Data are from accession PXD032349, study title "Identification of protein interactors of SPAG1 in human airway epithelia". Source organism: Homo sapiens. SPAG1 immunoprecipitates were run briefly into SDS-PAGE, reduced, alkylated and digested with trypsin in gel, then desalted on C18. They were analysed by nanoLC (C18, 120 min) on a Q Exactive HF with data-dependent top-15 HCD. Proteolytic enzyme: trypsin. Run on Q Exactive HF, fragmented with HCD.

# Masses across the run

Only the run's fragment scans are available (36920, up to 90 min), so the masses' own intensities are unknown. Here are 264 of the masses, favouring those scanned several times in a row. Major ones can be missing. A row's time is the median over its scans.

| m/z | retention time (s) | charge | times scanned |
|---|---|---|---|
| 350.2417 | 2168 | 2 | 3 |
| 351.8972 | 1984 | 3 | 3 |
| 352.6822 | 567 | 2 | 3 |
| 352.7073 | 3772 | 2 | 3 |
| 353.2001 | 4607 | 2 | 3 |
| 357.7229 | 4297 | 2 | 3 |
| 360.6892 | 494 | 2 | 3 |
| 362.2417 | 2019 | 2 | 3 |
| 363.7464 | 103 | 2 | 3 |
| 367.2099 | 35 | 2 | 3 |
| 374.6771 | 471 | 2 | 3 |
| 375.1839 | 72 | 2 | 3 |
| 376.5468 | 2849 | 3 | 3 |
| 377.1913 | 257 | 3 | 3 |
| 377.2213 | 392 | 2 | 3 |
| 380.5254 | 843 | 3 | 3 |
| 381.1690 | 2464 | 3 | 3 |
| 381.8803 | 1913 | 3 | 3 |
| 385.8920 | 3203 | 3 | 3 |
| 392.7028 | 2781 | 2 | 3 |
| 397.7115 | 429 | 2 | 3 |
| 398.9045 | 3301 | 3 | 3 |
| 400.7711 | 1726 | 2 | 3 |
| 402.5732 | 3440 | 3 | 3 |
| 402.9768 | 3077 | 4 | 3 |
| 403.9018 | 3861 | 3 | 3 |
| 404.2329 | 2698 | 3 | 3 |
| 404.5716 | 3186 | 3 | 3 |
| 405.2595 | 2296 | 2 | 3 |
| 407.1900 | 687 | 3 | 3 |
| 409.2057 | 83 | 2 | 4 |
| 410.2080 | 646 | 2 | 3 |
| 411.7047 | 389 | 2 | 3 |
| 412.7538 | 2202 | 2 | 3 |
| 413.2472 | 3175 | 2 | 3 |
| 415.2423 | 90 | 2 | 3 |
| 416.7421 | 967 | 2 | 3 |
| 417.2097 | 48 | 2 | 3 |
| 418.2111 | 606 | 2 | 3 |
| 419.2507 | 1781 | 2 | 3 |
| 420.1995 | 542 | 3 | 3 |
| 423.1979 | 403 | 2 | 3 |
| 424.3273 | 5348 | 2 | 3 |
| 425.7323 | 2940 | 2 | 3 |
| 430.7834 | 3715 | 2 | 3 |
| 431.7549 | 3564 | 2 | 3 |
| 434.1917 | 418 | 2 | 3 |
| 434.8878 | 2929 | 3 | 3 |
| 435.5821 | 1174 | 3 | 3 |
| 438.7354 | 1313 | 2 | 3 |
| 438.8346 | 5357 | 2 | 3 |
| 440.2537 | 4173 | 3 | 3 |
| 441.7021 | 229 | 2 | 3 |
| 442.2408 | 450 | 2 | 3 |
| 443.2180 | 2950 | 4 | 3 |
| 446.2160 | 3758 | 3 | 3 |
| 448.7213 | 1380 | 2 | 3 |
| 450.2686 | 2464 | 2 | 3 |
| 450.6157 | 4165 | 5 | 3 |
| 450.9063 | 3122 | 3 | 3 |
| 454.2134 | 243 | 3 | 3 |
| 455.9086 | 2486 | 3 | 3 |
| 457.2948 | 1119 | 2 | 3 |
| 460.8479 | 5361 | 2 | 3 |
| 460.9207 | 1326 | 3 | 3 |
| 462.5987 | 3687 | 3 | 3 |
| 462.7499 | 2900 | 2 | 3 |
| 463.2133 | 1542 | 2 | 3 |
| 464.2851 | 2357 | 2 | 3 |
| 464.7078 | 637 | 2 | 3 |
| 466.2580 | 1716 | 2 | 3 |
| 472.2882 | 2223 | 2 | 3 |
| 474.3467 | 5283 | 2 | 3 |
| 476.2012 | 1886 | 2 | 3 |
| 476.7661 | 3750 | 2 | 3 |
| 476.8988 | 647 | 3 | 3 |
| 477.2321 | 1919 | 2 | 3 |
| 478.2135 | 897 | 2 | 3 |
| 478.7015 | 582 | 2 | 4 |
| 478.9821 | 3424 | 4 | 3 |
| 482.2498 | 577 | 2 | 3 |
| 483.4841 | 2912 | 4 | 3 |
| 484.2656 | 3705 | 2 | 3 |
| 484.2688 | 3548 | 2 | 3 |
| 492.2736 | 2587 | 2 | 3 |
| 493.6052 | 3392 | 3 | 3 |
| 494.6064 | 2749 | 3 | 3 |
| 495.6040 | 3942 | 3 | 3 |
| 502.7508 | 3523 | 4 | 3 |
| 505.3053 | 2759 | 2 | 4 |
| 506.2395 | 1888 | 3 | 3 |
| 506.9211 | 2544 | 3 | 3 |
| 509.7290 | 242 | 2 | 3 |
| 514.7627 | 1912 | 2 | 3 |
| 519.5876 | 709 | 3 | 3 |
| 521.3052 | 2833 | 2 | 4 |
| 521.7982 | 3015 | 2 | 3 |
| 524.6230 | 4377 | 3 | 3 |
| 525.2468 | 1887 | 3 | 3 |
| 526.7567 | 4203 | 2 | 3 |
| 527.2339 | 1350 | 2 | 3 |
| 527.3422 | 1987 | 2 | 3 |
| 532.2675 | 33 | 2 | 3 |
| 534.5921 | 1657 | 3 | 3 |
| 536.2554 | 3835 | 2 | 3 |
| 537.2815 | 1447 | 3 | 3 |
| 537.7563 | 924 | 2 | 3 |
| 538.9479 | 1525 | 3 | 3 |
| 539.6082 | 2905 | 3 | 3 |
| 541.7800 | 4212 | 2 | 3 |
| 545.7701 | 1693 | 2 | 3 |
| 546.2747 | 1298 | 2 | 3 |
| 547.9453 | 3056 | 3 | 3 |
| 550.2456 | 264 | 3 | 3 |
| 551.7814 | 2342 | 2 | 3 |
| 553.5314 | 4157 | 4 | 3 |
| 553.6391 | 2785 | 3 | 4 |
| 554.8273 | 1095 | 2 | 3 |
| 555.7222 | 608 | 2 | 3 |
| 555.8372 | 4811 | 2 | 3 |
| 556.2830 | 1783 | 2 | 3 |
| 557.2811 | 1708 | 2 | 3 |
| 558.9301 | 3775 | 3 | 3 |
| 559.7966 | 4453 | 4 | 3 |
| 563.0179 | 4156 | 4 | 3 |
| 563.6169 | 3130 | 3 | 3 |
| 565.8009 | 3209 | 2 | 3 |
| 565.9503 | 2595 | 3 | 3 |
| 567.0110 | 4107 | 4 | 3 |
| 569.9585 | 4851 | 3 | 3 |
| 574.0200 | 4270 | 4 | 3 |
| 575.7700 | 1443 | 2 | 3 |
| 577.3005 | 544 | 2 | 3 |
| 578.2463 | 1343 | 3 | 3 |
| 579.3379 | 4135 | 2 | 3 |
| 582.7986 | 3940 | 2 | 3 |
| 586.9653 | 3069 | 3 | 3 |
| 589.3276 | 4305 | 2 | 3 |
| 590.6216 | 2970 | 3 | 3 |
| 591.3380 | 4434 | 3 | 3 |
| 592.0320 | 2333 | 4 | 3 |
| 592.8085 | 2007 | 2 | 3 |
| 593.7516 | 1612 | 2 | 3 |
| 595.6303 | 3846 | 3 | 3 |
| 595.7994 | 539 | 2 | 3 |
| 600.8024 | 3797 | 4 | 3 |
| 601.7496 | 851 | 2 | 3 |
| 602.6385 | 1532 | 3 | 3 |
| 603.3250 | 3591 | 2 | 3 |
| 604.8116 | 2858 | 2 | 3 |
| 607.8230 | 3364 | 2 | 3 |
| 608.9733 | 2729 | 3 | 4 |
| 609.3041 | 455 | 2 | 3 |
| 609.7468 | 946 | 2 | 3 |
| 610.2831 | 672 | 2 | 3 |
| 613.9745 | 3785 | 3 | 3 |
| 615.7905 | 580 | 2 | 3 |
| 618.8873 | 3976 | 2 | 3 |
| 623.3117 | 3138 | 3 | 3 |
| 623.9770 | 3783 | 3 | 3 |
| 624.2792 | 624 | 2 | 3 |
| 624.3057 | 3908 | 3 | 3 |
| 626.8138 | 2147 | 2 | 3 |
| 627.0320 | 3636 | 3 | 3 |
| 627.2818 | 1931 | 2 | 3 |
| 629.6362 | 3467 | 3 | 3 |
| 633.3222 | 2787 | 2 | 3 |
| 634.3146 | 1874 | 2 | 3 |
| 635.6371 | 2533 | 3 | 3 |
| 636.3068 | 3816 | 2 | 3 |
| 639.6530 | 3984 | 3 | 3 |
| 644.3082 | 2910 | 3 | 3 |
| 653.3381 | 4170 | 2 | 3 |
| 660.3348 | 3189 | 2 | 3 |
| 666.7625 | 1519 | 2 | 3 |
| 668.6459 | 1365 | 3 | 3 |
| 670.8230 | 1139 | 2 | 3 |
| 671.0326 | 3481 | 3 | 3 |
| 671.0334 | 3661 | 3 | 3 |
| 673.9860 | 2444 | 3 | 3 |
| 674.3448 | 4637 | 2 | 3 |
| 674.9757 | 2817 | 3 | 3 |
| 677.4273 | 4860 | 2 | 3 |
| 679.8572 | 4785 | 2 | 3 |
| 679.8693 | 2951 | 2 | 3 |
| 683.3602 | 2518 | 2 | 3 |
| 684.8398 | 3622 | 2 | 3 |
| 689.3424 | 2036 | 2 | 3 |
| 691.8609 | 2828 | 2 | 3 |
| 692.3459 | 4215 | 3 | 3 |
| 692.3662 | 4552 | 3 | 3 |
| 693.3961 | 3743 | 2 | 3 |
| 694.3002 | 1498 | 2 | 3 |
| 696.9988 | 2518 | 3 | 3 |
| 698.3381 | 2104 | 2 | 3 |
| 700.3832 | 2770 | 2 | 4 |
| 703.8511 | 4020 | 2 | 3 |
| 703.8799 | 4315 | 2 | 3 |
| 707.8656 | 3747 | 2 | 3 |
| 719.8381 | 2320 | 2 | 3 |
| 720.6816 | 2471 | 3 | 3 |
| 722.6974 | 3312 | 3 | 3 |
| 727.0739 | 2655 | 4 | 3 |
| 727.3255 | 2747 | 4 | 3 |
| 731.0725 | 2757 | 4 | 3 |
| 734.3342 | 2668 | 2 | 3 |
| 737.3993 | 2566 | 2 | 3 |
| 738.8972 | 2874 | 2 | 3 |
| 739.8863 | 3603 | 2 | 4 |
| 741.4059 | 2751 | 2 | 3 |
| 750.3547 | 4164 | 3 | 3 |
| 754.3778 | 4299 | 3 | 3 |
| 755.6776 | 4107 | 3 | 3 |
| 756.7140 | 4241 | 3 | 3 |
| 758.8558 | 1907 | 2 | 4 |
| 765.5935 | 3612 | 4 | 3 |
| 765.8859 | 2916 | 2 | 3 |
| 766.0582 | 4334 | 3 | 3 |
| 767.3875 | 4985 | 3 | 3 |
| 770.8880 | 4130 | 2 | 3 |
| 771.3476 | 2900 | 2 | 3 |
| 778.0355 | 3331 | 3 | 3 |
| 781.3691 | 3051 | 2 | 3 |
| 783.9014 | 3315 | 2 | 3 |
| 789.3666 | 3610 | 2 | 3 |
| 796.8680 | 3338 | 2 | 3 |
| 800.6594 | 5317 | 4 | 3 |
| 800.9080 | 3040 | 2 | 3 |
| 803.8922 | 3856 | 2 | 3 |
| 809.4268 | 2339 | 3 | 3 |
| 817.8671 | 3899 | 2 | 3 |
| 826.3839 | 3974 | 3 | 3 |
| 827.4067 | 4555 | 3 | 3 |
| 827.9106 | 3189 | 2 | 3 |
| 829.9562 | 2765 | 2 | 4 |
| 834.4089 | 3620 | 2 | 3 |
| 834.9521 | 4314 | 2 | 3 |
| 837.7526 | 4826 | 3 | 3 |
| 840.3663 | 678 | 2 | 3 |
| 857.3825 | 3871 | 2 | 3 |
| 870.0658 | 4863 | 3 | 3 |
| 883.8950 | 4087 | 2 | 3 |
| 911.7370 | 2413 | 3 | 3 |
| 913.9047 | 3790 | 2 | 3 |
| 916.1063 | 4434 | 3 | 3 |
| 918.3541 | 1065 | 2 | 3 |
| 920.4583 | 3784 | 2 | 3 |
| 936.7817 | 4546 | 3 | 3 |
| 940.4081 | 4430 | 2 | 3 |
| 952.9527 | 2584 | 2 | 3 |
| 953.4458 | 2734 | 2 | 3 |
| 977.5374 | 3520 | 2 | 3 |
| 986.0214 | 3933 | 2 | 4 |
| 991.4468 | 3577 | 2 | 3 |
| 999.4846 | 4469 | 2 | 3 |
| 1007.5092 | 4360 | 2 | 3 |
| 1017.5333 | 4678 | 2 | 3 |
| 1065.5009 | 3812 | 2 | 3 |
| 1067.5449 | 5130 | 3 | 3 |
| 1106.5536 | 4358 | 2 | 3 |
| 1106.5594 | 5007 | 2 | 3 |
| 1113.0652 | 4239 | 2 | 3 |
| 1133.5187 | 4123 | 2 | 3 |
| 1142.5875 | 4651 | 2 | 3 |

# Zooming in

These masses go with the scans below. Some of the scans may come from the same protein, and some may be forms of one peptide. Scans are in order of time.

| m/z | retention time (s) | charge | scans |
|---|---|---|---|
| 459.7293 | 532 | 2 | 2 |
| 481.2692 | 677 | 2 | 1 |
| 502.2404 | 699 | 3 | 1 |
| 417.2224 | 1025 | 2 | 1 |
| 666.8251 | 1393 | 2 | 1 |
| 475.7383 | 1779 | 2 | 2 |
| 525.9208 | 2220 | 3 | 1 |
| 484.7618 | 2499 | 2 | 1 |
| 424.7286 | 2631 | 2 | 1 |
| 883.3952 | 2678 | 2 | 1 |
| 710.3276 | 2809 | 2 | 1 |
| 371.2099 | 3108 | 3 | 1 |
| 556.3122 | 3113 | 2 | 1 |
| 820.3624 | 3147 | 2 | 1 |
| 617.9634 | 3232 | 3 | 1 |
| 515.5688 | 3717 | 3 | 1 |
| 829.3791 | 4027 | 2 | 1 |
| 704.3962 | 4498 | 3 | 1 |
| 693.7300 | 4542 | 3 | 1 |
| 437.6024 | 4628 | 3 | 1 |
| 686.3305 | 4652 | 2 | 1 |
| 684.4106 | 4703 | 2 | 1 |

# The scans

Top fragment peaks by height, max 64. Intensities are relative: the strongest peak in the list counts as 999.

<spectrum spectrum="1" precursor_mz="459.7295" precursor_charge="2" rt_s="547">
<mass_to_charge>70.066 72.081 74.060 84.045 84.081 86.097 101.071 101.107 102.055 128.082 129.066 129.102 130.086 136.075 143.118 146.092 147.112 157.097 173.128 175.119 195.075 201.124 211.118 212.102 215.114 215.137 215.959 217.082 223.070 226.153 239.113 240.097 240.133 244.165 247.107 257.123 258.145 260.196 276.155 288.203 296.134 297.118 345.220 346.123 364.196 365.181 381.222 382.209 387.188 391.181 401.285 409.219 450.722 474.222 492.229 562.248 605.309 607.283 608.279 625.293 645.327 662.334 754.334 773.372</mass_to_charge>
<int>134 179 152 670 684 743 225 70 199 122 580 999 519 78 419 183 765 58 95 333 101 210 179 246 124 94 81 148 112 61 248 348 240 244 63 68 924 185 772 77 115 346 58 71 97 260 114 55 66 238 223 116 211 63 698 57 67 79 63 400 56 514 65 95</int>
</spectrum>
Peptide matches: {"QQGITDEK": 0.99}
Source protein: Sperm-associated antigen 1 (SPAG1, Q07617)
What each peak is: 129.10 = y1-H2O, 258.15 = y2-H2O, 276.16 = y2, 147.11 = y1, 86.10 = Imm-L/I, 492.23 = y4, 84.08 = Imm-K-NH3, 84.05 = Imm-E-H2O, 130.09 = y1-NH3, 662.33 = y6, 625.29 = b6-H2O, 240.10 = b2-NH3, 297.12 = b3-NH3, 239.11 = b2-H2O, 391.18 = y3, 101.07 = a1, 450.72 = prec-H2O++, 102.06 = Imm-E, 74.06 = Imm-T, 217.08 = TD internal, 409.22 = b4-H2O, 296.13 = b3-H2O, 773.37 = y7-NH3, 215.14 = IT internal, 346.12 = TDE internal, 101.11 = Imm-K, 257.12 = b2, 605.31 = y5, 387.19 = y7-NH3++, 754.33 = b7-H2O, 474.22 = y4-H2O

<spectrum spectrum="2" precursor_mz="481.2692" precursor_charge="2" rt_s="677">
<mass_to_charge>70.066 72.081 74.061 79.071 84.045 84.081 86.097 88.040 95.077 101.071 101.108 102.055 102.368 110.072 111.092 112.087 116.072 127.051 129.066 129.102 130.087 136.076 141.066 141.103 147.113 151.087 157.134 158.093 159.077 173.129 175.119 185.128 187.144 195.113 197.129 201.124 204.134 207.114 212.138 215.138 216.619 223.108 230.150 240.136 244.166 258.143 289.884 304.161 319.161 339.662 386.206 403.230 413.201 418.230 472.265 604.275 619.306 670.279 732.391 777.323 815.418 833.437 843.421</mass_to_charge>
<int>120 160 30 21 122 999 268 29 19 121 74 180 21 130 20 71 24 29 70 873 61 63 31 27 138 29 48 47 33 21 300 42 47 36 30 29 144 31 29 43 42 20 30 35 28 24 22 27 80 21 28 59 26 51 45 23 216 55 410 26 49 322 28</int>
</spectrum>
Peptide matches: {"KTLSEVER": 0.99}
Source protein: Sperm-associated antigen 1 (SPAG1, Q07617)
What each peak is: 84.08 = Imm-K-NH3, 732.39 = y6, 833.44 = y7, 175.12 = y1, 86.10 = Imm-L/I, 619.31 = y5, 102.06 = Imm-E, 72.08 = Imm-V, 84.05 = Imm-E-H2O, 101.11 = a1, 112.09 = Imm-R-NH3, 403.23 = y3, 158.09 = y1-NH3, 472.27 = prec-H2O++, 74.06 = Imm-T, 230.15 = b2, 212.14 = b2-H2O, 386.21 = y3-NH3, 304.16 = y2

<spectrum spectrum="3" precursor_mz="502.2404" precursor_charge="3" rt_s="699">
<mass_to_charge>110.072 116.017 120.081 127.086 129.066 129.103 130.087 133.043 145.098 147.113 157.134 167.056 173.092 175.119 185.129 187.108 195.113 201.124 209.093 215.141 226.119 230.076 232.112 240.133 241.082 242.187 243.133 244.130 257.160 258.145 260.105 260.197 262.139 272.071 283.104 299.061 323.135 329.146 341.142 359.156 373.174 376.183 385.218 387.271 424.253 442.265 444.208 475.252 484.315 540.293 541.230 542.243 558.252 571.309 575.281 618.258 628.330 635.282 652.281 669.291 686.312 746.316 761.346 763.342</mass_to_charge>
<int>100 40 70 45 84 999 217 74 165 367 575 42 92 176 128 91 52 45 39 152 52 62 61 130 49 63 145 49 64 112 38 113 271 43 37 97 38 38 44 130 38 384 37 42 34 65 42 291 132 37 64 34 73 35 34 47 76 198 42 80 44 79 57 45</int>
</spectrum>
Peptide matches: {"ALKEEGNQC[Carbamidomethyl]VNDK": 0.99}
Source protein: Sperm-associated antigen 1 (SPAG1, Q07617)
What each peak is: 129.10 = y1-H2O, 157.13 = a2, 376.18 = y3, 147.11 = y1, 475.25 = y4, 262.14 = y2, 130.09 = y1-NH3, 635.28 = y5, 359.16 = y3-NH3, 240.13 = KE-H2O internal, 185.13 = b2, 258.15 = KE internal, 746.32 = y6-NH3, 628.33 = b6, 133.04 = Imm-C(cam), 442.27 = b4, 242.19 = LK internal, 230.08 = ND internal, 232.11 = C[Carbamidomethyl]V-CO internal, 244.13 = y2-H2O, 618.26 = y5-NH3, 763.34 = y6, 652.28 = y11-NH3++, 444.21 = KEEG internal, 260.11 = C[Carbamidomethyl]V internal, 329.15 = VND internal, 571.31 = b5, 424.25 = b4-H2O

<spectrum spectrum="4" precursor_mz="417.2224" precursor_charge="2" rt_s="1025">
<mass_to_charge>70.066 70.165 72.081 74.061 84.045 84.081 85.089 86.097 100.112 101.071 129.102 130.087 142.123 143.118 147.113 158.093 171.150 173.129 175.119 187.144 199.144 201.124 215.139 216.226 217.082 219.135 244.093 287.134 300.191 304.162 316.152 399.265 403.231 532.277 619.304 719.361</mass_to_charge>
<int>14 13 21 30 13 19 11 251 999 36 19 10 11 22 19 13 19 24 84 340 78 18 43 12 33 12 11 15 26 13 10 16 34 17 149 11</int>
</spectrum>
Relative to scan 2, the neutral mass is about 128.09 Da lighter. Recurring here: scan 2's y1, y2, y3 and y5.
Peptide matches: {"TLSEVER": 0.99}
Source protein: Sperm-associated antigen 1 (SPAG1, Q07617)
What each peak is: 187.14 = a2, 86.10 = Imm-L/I, 619.30 = y5, 175.12 = y1, 215.14 = b2, 403.23 = y3, 217.08 = SE internal, 74.06 = a1, 173.13 = LS-CO internal, 72.08 = Imm-V, 201.12 = LS internal, 532.28 = y4, 287.13 = y2-NH3, 158.09 = y1-NH3, 84.05 = Imm-E-H2O, 304.16 = y2, 316.15 = SEV internal

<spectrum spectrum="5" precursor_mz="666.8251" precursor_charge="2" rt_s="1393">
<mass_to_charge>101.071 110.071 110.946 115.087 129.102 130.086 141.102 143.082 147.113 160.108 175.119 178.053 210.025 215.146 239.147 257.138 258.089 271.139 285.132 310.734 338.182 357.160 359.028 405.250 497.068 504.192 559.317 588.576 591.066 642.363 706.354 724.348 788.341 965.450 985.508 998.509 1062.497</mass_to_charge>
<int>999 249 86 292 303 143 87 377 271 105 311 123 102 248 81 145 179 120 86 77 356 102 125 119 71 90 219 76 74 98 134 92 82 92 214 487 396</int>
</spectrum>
Peptide matches: {"AAQPC[Carbamidomethyl]VM[Oxidation]GNIQK": 0.99}
Source protein: Sperm-associated antigen 1 (SPAG1, Q07617)
What each peak is: 101.07 = Imm-Q, 998.51 = y9-CH4SO, 1062.50 = y9, 143.08 = b2, 129.10 = y1-H2O, 115.09 = a2, 147.11 = y1, 559.32 = y5, 130.09 = y1-NH3, 706.35 = y6, 271.14 = b3, 357.16 = PC[Carbamidomethyl]V internal, 965.45 = y8, 504.19 = PC[Carbamidomethyl]VM[Oxidation] internal

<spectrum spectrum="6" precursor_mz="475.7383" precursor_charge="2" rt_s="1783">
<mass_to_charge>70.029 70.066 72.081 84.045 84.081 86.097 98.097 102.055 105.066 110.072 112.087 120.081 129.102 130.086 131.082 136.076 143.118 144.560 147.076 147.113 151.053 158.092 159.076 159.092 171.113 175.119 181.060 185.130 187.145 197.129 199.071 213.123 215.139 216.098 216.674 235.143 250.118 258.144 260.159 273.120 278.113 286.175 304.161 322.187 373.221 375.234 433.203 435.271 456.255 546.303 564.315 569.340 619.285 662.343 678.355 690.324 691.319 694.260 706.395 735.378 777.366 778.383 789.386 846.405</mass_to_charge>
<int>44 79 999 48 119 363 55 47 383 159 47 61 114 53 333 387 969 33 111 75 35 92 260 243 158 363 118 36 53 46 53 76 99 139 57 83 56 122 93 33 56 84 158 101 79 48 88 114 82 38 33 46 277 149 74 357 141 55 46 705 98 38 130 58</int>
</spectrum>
Peptide matches: {"SQGNELFR": 0.99}
Source protein: Sperm-associated antigen 1 (SPAG1, Q07617)
What each peak is: 735.38 = y6, 86.10 = Imm-L/I, 175.12 = y1, 216.10 = b2, 435.27 = y3, 322.19 = y2, 158.09 = y1-NH3, 678.36 = y5, 120.08 = Imm-F, 846.41 = y7-NH3, 199.07 = b2-NH3, 84.05 = Imm-E-H2O, 112.09 = Imm-R-NH3, 102.06 = Imm-E, 546.30 = y4-H2O, 564.32 = y4, 273.12 = b3

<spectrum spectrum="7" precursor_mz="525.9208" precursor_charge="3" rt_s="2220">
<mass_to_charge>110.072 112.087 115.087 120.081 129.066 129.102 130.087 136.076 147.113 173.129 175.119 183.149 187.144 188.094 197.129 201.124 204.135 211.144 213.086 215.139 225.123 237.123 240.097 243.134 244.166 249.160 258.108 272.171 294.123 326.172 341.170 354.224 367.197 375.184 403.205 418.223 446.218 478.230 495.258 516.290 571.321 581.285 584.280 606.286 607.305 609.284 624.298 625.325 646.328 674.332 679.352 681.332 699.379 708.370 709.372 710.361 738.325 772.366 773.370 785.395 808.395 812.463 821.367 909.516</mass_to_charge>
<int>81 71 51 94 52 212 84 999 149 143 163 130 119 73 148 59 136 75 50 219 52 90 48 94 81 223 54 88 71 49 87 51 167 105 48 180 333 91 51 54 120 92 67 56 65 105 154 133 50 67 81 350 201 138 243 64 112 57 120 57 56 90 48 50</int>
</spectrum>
Peptide matches: {"RAM[Oxidation]AYETLEQYGK": 0.99}
Source protein: Sperm-associated antigen 1 (SPAG1, Q07617)
What each peak is: 136.08 = Imm-Y, 446.22 = b4, 129.10 = y1-H2O, 418.22 = a4, 367.20 = y3, 624.30 = y5, 147.11 = y1, 204.14 = y2, 738.33 = b6, 609.28 = b5, 375.18 = b3, 581.29 = a5, 478.23 = y4-NH3, 130.09 = y1-NH3, 188.09 = b3++, 112.09 = Imm-R-NH3, 674.33 = b6-CH4SO, 606.29 = y5-H2O, 495.26 = y4, 821.37 = b7-H2O

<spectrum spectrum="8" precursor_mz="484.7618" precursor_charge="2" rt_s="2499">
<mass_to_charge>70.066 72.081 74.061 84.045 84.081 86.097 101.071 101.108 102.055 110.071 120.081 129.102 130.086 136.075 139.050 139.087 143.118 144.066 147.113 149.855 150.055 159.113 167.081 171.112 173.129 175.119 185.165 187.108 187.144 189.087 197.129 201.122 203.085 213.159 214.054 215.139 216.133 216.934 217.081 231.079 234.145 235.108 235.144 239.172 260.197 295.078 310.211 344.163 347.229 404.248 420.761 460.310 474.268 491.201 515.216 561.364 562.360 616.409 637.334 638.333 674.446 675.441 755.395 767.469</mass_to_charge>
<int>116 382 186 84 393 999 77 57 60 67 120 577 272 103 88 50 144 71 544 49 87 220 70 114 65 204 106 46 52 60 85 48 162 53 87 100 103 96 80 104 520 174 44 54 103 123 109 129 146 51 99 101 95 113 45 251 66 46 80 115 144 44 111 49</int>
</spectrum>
Peptide matches: {"M[Oxidation]M[Oxidation]LTLISK": 0.99}
Source protein: Sperm-associated antigen 1 (SPAG1, Q07617)
What each peak is: 86.10 = Imm-L/I, 129.10 = y1-H2O, 147.11 = y1, 234.15 = y2, 84.08 = Imm-K-NH3, 130.09 = y1-NH3, 561.36 = y5, 74.06 = Imm-T, 347.23 = y3, 674.45 = y6, 344.16 = b3-CH4SO, 295.08 = b2, 491.20 = b4-H2O, 231.08 = b2-CH4SO, 216.13 = y2-H2O, 460.31 = y4, 101.11 = Imm-K

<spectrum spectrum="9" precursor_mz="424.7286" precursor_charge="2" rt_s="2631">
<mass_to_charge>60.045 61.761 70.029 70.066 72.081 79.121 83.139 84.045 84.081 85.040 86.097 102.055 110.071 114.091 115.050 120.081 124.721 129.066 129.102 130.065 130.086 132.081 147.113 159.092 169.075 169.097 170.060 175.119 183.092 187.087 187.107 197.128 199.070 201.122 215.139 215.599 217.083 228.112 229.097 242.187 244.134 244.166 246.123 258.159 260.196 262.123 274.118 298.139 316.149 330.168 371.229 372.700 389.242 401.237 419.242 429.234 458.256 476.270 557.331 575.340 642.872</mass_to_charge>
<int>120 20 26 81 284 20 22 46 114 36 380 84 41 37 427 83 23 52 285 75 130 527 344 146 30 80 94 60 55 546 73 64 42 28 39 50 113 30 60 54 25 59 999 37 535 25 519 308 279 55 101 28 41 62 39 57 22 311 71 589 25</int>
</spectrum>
Peptide matches: {"SWVSEIK": 0.98}
Source protein: Sperm-associated antigen 1 (SPAG1, Q07617)
What each peak is: 246.12 = a2, 575.34 = y5, 260.20 = y2, 274.12 = b2, 86.10 = Imm-L/I, 147.11 = y1, 476.27 = y4, 298.14 = VSE-H2O internal, 129.10 = y1-H2O, 72.08 = Imm-V, 316.15 = VSE internal, 159.09 = Imm-W, 130.09 = y1-NH3, 60.05 = a1, 84.08 = Imm-K-NH3, 217.08 = SE internal, 371.23 = y3-H2O, 102.06 = Imm-E, 169.10 = VS-H2O internal, 187.11 = VS internal, 557.33 = y5-H2O, 429.23 = VSEI internal, 330.17 = SEI internal, 242.19 = y2-H2O, 84.05 = Imm-E-H2O, 199.07 = SE-H2O internal, 389.24 = y3, 372.70 = y6-NH3++, 458.26 = y4-H2O

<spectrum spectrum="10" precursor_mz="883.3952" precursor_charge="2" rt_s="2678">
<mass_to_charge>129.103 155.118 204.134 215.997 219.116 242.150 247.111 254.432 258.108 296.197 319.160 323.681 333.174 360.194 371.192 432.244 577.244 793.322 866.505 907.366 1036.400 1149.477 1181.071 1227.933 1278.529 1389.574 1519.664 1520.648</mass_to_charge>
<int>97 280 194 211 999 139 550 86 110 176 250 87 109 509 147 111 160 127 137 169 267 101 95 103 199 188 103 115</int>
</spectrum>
Peptide matches: {"M[Oxidation]VIQEIENSEDEEGK": 0.99}
Source protein: Sperm-associated antigen 1 (SPAG1, Q07617)
What each peak is: 219.12 = a2, 247.11 = b2, 360.19 = b3, 1036.40 = y9, 1278.53 = y11, 204.13 = y2, 1389.57 = y12-NH3, 296.20 = b3-CH4SO, 907.37 = y8, 577.24 = y5, 371.19 = IQE internal, 242.15 = IQ internal, 793.32 = y7, 258.11 = QE internal, 333.17 = y3, 1519.66 = y13, 1149.48 = y10, 129.10 = y1-H2O

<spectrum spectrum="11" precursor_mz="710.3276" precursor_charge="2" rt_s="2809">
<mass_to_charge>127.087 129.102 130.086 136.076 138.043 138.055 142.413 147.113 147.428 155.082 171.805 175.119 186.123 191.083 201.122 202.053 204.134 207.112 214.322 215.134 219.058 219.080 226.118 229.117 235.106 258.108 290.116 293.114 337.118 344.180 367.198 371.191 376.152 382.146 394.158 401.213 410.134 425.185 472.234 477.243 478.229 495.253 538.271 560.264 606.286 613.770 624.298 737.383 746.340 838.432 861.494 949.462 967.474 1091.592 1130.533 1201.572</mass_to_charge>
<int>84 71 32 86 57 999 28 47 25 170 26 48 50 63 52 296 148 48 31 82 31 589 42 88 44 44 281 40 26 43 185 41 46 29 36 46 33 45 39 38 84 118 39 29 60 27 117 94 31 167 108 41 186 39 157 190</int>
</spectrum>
Against scan 7, the neutral mass is about 156.10 Da lighter. The peaks in common include that scan's y1, y2, y3, y4 and y5. Moved by the same mass: scan 7's b3 to 219.08 (b2 here), b4 to 290.12 (b3 here).
Peptide matches: {"AM[Oxidation]AYETLEQYGK": 0.99}
Source protein: Sperm-associated antigen 1 (SPAG1, Q07617)
What each peak is: 219.08 = b2, 290.12 = b3, 1201.57 = y10, 967.47 = y8, 367.20 = y3, 155.08 = b2-CH4SO, 838.43 = y7, 1130.53 = y9, 204.13 = y2, 495.25 = y4, 624.30 = y5, 737.38 = y6, 136.08 = Imm-Y, 478.23 = y4-NH3, 129.10 = y1-H2O, 191.08 = a2, 606.29 = y5-H2O, 186.12 = y2-H2O, 207.11 = AY-CO internal, 147.11 = y1, 376.15 = YET-H2O internal, 258.11 = EQ internal, 235.11 = AY internal, 344.18 = ETL internal, 226.12 = b3-CH4SO, 949.46 = y8-H2O, 371.19 = LEQ internal, 293.11 = YE internal, 477.24 = y4-H2O, 394.16 = YET internal, 130.09 = y1-NH3, 382.15 = M[Oxidation]AY internal

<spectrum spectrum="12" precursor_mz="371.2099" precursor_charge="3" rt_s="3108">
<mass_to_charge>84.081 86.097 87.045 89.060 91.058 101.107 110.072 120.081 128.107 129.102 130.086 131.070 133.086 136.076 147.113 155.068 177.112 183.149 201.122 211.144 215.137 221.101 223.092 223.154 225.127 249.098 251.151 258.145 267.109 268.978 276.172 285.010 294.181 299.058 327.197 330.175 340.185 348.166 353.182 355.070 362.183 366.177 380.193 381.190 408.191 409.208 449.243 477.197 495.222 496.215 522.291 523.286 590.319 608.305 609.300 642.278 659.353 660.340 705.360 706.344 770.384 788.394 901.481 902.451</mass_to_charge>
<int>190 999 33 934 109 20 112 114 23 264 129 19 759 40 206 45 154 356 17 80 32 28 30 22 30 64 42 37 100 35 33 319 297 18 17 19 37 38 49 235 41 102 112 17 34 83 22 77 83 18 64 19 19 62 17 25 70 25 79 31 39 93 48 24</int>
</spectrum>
Peptide matches: {"IPIEHLDFK": 0.99}
Source protein: Sperm-associated antigen 1 (SPAG1, Q07617)
What each peak is: 86.10 = Imm-L/I, 183.15 = a2, 294.18 = y2, 129.10 = y1-H2O, 147.11 = y1, 84.08 = Imm-K-NH3, 130.09 = y1-NH3, 120.08 = Imm-F, 380.19 = IEH internal, 110.07 = Imm-H, 366.18 = HLD internal, 788.39 = y6, 409.21 = y3, 495.22 = EHLD internal, 211.14 = b2, 705.36 = PIEHLD internal, 659.35 = y5, 522.29 = y4, 901.48 = y7, 362.18 = IEH-H2O internal, 770.38 = y6-H2O, 340.19 = PIE internal, 276.17 = y2-H2O, 101.11 = Imm-K, 330.18 = y5++

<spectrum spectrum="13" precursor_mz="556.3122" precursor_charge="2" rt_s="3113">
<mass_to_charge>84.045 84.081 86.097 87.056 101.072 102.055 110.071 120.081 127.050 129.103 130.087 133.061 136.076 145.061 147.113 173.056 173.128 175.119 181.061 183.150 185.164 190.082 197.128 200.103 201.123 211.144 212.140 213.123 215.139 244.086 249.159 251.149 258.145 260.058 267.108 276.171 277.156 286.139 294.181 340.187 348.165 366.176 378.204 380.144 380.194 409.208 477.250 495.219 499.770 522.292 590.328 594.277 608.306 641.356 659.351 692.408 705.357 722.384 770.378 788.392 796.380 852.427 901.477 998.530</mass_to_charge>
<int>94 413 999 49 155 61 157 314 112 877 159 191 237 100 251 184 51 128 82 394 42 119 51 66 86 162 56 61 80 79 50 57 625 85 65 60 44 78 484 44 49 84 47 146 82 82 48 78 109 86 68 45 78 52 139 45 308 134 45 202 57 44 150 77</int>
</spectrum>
Same neutral mass as scan 12, in a different charge state and at about the same time. The peaks in common include that scan's b2, y1, y2, y3, y4, y5, y6 and y7.
Peptide matches: {"IPIEHLDFK": 0.99}
Source protein: Sperm-associated antigen 1 (SPAG1, Q07617)
What each peak is: 86.10 = Imm-L/I, 129.10 = y1-H2O, 294.18 = y2, 84.08 = Imm-K-NH3, 183.15 = a2, 120.08 = Imm-F, 705.36 = PIEHLD internal, 147.11 = y1, 788.39 = y6, 211.14 = b2, 130.09 = y1-NH3, 110.07 = Imm-H, 901.48 = y7, 659.35 = y5, 499.77 = y8++, 84.05 = Imm-E-H2O, 522.29 = y4, 366.18 = HLD internal, 409.21 = y3, 380.19 = IEH internal, 495.22 = EHLD internal, 998.53 = y8, 590.33 = b5, 267.11 = EH internal, 102.06 = Imm-E, 276.17 = y2-H2O, 251.15 = HL internal, 770.38 = y6-H2O, 277.16 = y2-NH3, 340.19 = PIE internal

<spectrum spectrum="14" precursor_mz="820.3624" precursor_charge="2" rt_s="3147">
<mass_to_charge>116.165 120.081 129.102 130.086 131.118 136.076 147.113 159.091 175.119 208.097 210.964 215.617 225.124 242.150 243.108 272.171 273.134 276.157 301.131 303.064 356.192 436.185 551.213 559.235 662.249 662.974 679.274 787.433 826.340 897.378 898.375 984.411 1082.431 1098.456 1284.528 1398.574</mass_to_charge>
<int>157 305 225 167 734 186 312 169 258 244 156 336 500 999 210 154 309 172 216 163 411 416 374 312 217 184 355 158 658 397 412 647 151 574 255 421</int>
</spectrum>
Peptide matches: {"LQNWNSAFQDC[Carbamidomethyl]EK": 0.99}
Source protein: Sperm-associated antigen 1 (SPAG1, Q07617)
What each peak is: 242.15 = b2, 826.34 = y6, 984.41 = y8, 1098.46 = y9, 225.12 = b2-NH3, 1398.57 = y11, 436.19 = y3, 898.38 = y7 13C, 356.19 = b3, 897.38 = y7, 551.21 = y4, 679.27 = y5, 147.11 = y1, 273.13 = NW-CO internal, 120.08 = Imm-F, 1284.53 = y10, 129.10 = y1-H2O, 662.25 = y5-NH3, 301.13 = NW internal, 243.11 = QN internal, 276.16 = y2, 159.09 = Imm-W, 130.09 = y1-NH3

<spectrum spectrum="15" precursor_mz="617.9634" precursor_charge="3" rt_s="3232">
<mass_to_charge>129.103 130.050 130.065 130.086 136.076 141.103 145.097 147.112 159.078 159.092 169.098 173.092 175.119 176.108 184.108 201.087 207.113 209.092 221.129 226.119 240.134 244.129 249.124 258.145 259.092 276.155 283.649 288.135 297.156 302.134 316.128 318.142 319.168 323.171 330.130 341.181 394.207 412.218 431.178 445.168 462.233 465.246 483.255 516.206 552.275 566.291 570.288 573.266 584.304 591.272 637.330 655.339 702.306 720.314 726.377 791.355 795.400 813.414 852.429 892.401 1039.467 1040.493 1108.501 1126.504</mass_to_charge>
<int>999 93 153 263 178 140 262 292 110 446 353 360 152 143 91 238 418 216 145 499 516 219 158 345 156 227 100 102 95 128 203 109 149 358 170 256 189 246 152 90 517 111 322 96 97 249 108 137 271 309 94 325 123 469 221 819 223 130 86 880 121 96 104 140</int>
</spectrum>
Peptide matches: {"DKPAATAASFTAEEWEK": 0.99}
Source protein: Sperm-associated antigen 1 (SPAG1, Q07617)
What each peak is: 129.10 = y1-H2O, 892.40 = y7, 791.36 = y6, 462.23 = y3, 240.13 = PAA internal, 226.12 = b2-H2O, 720.31 = y5, 159.09 = Imm-W, 173.09 = AT internal, 323.17 = b3-H2O, 169.10 = PA internal, 258.15 = y2-H2O, 655.34 = b7, 483.26 = b5, 591.27 = y4, 147.11 = y1, 584.30 = b6, 130.09 = y1-NH3, 145.10 = AT-CO internal, 341.18 = b3, 566.29 = b6-H2O, 412.22 = b4, 201.09 = AE internal, 276.16 = y2, 795.40 = b9-H2O, 726.38 = b8, 244.13 = b2, 316.13 = EW internal, 394.21 = b4-H2O, 330.13 = AEE internal, 249.12 = FT internal, 259.09 = EE internal, 431.18 = TAEE internal, 319.17 = b7-H2O++, 221.13 = FT-CO internal, 141.10 = PA-CO internal, 1126.50 = y9, 573.27 = y4-H2O, 813.41 = b9, 302.13 = TAE internal, 702.31 = y5-H2O, 1039.47 = y8, 465.25 = b5-H2O, 1108.50 = y9-H2O, 288.14 = EW-CO internal, 283.65 = b6-H2O++, 516.21 = AEEW internal, 637.33 = b7-H2O, 445.17 = EEW internal

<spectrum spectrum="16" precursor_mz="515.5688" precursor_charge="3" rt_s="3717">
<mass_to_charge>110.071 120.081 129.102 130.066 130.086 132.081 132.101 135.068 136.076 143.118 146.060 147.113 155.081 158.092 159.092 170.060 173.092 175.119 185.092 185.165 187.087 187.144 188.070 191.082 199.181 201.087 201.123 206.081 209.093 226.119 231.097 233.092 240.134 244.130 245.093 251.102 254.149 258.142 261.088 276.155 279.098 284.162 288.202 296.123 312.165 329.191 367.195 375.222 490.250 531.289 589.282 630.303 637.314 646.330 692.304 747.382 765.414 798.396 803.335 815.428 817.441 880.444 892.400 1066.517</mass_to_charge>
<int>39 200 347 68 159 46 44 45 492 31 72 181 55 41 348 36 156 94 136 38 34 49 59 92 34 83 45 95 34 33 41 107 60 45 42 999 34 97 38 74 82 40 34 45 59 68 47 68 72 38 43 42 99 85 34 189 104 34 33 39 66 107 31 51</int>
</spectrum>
Peptide matches: {"DYAEWDKFDVEK": 0.99}
Source protein: Sperm-associated antigen 1 (SPAG1, Q07617)
What each peak is: 251.10 = a2, 136.08 = Imm-Y, 159.09 = Imm-W, 129.10 = y1-H2O, 120.08 = Imm-F, 147.11 = y1, 130.09 = y1-NH3, 173.09 = AE-CO internal, 880.44 = y7, 765.41 = y6, 637.31 = y5, 258.14 = y2-H2O, 201.09 = AE internal, 279.10 = b2, 276.16 = y2, 490.25 = y4, 130.07 = y2-NH3++, 375.22 = y3, 1066.52 = y8, 244.13 = DK internal, 589.28 = y9-H2O++, 261.09 = b2-H2O

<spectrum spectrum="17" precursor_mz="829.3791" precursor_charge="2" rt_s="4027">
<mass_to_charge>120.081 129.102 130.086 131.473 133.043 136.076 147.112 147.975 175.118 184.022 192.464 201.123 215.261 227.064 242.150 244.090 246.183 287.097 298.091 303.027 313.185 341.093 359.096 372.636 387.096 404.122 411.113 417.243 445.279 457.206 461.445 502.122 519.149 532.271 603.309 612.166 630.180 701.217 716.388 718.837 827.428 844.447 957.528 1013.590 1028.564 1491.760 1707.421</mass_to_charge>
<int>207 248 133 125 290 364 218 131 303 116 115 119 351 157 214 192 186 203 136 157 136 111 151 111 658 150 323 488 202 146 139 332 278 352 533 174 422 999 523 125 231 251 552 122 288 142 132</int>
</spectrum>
Peptide matches: {"[Gln->pyro-Glu]-QDC[Carbamidomethyl]DQALQLADGNVK": 0.99}
Source protein: Sperm-associated antigen 1 (SPAG1, Q07617)
What each peak is: 701.22 = b6, 387.10 = b3, 957.53 = y9, 603.31 = y6, 716.39 = y7, 417.24 = y4, 630.18 = b5, 532.27 = y5, 502.12 = b4, 133.04 = Imm-C(cam), 1028.56 = y10, 519.15 = DC[Carbamidomethyl]DQ internal, 844.45 = y8, 129.10 = y1-H2O, 827.43 = y8-NH3, 147.11 = y1, 242.15 = LQ internal, 287.10 = DGN internal, 244.09 = DQ internal, 246.18 = y2, 612.17 = b5-H2O, 227.06 = b2, 359.10 = a3, 404.12 = C[Carbamidomethyl]DQ internal, 313.19 = QAL internal, 130.09 = y1-NH3

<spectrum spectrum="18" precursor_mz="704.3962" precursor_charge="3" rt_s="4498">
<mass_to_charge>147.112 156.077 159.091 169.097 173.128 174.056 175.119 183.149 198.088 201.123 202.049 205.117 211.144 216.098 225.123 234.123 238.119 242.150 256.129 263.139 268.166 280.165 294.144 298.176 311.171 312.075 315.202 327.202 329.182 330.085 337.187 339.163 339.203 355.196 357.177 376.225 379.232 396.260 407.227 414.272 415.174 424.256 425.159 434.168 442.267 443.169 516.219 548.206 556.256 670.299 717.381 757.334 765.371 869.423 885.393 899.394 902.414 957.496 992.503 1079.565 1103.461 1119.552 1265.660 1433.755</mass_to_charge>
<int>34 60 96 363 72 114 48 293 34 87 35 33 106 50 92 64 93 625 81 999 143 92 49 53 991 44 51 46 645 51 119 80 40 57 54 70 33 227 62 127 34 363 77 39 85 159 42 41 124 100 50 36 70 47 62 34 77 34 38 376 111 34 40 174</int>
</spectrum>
Peptide matches: {"LSPIPAVPASVPLQAW[Dioxidation]HPAK": 0.35, "something unlisted": 0.65}
Source protein: Sperm-associated antigen 1 (SPAG1, Q07617), if the peptide is right
What each peak is: 1079.57 = y9, 1433.76 = y13, 159.09 = Imm-W, 280.17 = b3-H2O, 201.12 = b2, 173.13 = a2, 298.18 = b3, 315.20 = y3, 717.38 = y13++, 869.42 = y7, 1265.66 = y11, 147.11 = y1

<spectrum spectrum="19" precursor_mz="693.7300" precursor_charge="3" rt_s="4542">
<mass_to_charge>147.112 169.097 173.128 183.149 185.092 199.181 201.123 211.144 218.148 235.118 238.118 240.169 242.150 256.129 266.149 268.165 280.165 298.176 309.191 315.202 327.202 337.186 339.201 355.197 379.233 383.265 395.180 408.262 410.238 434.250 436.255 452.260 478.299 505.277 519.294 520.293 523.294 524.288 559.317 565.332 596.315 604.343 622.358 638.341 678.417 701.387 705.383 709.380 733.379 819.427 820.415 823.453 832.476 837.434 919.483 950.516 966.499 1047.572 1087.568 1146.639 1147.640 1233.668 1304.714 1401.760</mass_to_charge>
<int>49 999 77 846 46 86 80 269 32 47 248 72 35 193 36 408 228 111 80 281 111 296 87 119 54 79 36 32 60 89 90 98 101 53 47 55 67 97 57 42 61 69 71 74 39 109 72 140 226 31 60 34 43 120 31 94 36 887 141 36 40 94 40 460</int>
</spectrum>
Peptide matches: {"LSPIPAVPASVPLQAWHPAK": 0.99}
Source protein: Sperm-associated antigen 1 (SPAG1, Q07617)
What each peak is: 1047.57 = y9, 1401.76 = y13, 268.17 = PAV internal, 315.20 = y3, 238.12 = PAS-H2O internal, 280.17 = b3-H2O, 733.38 = PLQAWH internal, 256.13 = PAS internal, 709.38 = y6, 837.43 = y7, 355.20 = y6++, 298.18 = b3, 701.39 = y13++, 478.30 = PIPAV internal, 452.26 = y4, 524.29 = y9++, 1233.67 = y11, 950.52 = y8, 436.26 = PAVPA internal, 434.25 = y4-H2O, 339.20 = PLQ internal, 201.12 = b2, 173.13 = a2, 638.34 = y5, 596.32 = PLQAW internal, 410.24 = PLQA internal, 820.42 = y7-NH3, 379.23 = PIPA internal, 147.11 = y1, 565.33 = PASVPL internal, 1304.71 = y12, 1147.64 = y10 13C, 678.42 = b7, 1146.64 = y10, 395.18 = AWH internal, 218.15 = y2

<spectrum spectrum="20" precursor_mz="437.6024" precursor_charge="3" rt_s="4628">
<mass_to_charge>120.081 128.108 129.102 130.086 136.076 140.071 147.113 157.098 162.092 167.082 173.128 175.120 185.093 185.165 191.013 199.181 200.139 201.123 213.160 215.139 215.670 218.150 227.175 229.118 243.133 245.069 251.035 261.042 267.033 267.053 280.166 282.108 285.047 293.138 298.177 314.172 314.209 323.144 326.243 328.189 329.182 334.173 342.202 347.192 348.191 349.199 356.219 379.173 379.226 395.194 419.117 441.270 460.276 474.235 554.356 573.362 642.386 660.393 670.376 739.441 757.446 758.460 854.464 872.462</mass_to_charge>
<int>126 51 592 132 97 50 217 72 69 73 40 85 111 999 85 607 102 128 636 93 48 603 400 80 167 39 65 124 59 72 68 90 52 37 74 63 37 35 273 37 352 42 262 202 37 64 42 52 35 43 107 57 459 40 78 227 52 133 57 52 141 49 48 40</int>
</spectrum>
Peptide matches: {"VILLDPSIIEAK": 0.99}
Source protein: Sperm-associated antigen 1 (SPAG1, Q07617)
What each peak is: 185.17 = a2, 213.16 = b2, 199.18 = IL-CO internal, 218.15 = y2, 129.10 = y1-H2O, 460.28 = y4, 227.18 = IL internal, 329.18 = y3-H2O, 326.24 = b3, 342.20 = LLD internal, 573.36 = y5, 147.11 = y1, 347.19 = y3, 243.13 = IE internal, 757.45 = y7, 660.39 = y6, 130.09 = y1-NH3, 201.12 = y2-NH3, 185.09 = PS internal, 200.14 = y2-H2O, 215.14 = IE-CO internal, 229.12 = LD internal, 554.36 = b5, 298.18 = PSI internal, 167.08 = PS-H2O internal, 157.10 = PS-CO internal, 280.17 = PSI-H2O internal, 314.17 = IEA internal, 739.44 = y7-H2O, 642.39 = y6-H2O, 854.46 = y8-H2O, 356.22 = IIE internal, 314.21 = SII internal, 379.23 = y7++

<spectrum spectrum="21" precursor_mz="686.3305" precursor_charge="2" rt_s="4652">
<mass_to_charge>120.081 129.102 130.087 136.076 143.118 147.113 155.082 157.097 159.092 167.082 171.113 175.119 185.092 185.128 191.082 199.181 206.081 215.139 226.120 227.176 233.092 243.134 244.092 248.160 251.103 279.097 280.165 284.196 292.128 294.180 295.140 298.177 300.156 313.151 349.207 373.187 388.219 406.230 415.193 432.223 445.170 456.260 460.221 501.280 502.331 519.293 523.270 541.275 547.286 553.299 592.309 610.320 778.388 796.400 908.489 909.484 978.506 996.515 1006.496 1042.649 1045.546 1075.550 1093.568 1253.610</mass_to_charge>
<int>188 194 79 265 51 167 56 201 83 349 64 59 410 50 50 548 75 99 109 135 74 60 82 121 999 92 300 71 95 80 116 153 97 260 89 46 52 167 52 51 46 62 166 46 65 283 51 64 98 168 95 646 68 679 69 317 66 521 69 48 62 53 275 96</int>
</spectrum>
Peptide matches: {"DYPSLWGFGTTK": 0.99}
Source protein: Sperm-associated antigen 1 (SPAG1, Q07617)
What each peak is: 251.10 = a2, 796.40 = y7, 610.32 = y6, 996.52 = y9, 185.09 = PS internal, 167.08 = PS-H2O internal, 909.48 = y8, 280.17 = PSL-H2O internal, 1093.57 = y10, 136.08 = Imm-Y, 157.10 = PS-CO internal, 129.10 = y1-H2O, 120.08 = Imm-F, 553.30 = y5, 147.11 = y1, 406.23 = y4, 298.18 = PSL internal, 248.16 = y2, 547.29 = y10++, 592.31 = y6-H2O, 279.10 = b2, 349.21 = y3, 159.09 = Imm-W, 130.09 = y1-NH3, 778.39 = y7-H2O, 978.51 = y9-H2O, 541.28 = PSLWG internal, 1075.55 = y10-H2O, 388.22 = y4-H2O, 445.17 = b4-H2O

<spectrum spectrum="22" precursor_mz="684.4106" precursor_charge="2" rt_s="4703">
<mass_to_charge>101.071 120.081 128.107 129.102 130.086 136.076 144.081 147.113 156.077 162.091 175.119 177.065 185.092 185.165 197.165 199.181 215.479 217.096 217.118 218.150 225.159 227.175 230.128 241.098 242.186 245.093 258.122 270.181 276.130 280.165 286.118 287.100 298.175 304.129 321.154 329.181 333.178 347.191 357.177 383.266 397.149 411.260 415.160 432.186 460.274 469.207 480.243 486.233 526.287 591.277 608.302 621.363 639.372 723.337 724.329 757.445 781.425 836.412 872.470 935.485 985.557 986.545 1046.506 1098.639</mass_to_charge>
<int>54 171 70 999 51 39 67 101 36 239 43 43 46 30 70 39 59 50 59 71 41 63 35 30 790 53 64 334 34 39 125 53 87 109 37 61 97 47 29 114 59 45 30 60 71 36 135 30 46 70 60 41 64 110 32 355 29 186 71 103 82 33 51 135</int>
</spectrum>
Against scan 20, the neutral mass is about 57.02 Da heavier. Recurring here: that scan's y1, y2, y3, y4 and y7. Moved by the same mass: scan 20's b2 to 270.18, b3 to 383.27.
Peptide matches: {"[Carbamidomethyl]-VILLDPSIIEAK": 0.70, "something unlisted": 0.30}
Source protein: Sperm-associated antigen 1 (SPAG1, Q07617), if the peptide is right
What each peak is: 129.10 = a1, 242.19 = a2, 757.45 = y7, 270.18 = b2, 1098.64 = y10, 383.27 = b3, 147.11 = y1, 298.18 = PSI internal, 985.56 = y9, 460.27 = y4, 872.47 = y8, 218.15 = y2, 227.18 = IL internal, 329.18 = y3-H2O, 130.09 = y1-NH3, 347.19 = y3, 185.09 = PS internal, 411.26 = PSII internal, 199.18 = IL-CO internal, 280.17 = PSI-H2O internal

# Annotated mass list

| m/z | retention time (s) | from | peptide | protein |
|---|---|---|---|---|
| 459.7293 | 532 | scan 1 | QQGITDEK | SPAG1 |
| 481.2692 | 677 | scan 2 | KTLSEVER | SPAG1 |
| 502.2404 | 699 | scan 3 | ALKEEGNQC[Carbamidomethyl]VNDK | SPAG1 |
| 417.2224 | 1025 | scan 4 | TLSEVER | SPAG1 |
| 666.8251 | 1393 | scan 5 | AAQPC[Carbamidomethyl]VM[Oxidation]GNIQK | SPAG1 |
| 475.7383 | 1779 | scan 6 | SQGNELFR | SPAG1 |
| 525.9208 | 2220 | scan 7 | RAM[Oxidation]AYETLEQYGK | SPAG1 |
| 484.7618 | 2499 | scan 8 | M[Oxidation]M[Oxidation]LTLISK | SPAG1 |
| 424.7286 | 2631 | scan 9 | SWVSEIK | SPAG1 |
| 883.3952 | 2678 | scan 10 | M[Oxidation]VIQEIENSEDEEGK | SPAG1 |
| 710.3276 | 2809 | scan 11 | AM[Oxidation]AYETLEQYGK | SPAG1 |
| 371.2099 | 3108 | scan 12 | IPIEHLDFK | SPAG1 |
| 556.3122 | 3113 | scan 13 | IPIEHLDFK | SPAG1 |
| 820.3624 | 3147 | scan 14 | LQNWNSAFQDC[Carbamidomethyl]EK | SPAG1 |
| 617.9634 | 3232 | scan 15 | DKPAATAASFTAEEWEK | SPAG1 |
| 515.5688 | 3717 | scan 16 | DYAEWDKFDVEK | SPAG1 |
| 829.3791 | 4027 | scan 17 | [Gln->pyro-Glu]-QDC[Carbamidomethyl]DQALQLADGNVK | SPAG1 |
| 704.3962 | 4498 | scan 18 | LSPIPAVPASVPLQAW[Dioxidation]HPAK (only a guess) | SPAG1, if the peptide is right |
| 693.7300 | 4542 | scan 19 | LSPIPAVPASVPLQAWHPAK | SPAG1 |
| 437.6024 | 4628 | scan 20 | VILLDPSIIEAK | SPAG1 |
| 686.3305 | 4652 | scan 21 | DYPSLWGFGTTK | SPAG1 |
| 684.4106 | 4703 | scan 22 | [Carbamidomethyl]-VILLDPSIIEAK (uncertain) | SPAG1, if the peptide is right |

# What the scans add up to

- Scans 1, 2, 3, 4, 5, 6, 7, 8, 9, 10, 11, 12, 13, 14, 15, 16, 17, 19, 20 and 21: 19 peptides of Sperm-associated antigen 1 (SPAG1, Q07617). These scans cover residues 5-16, 20-28, 78-94, 101-107, 157-168, 255-267, 314-321, 339-353, 376-387, 450-457, 527-539, 580-599, 614-621, 625-637, 678-692, 717-728 and 884-891 of its 926 residues. Scans 18 and 22 may belong here too.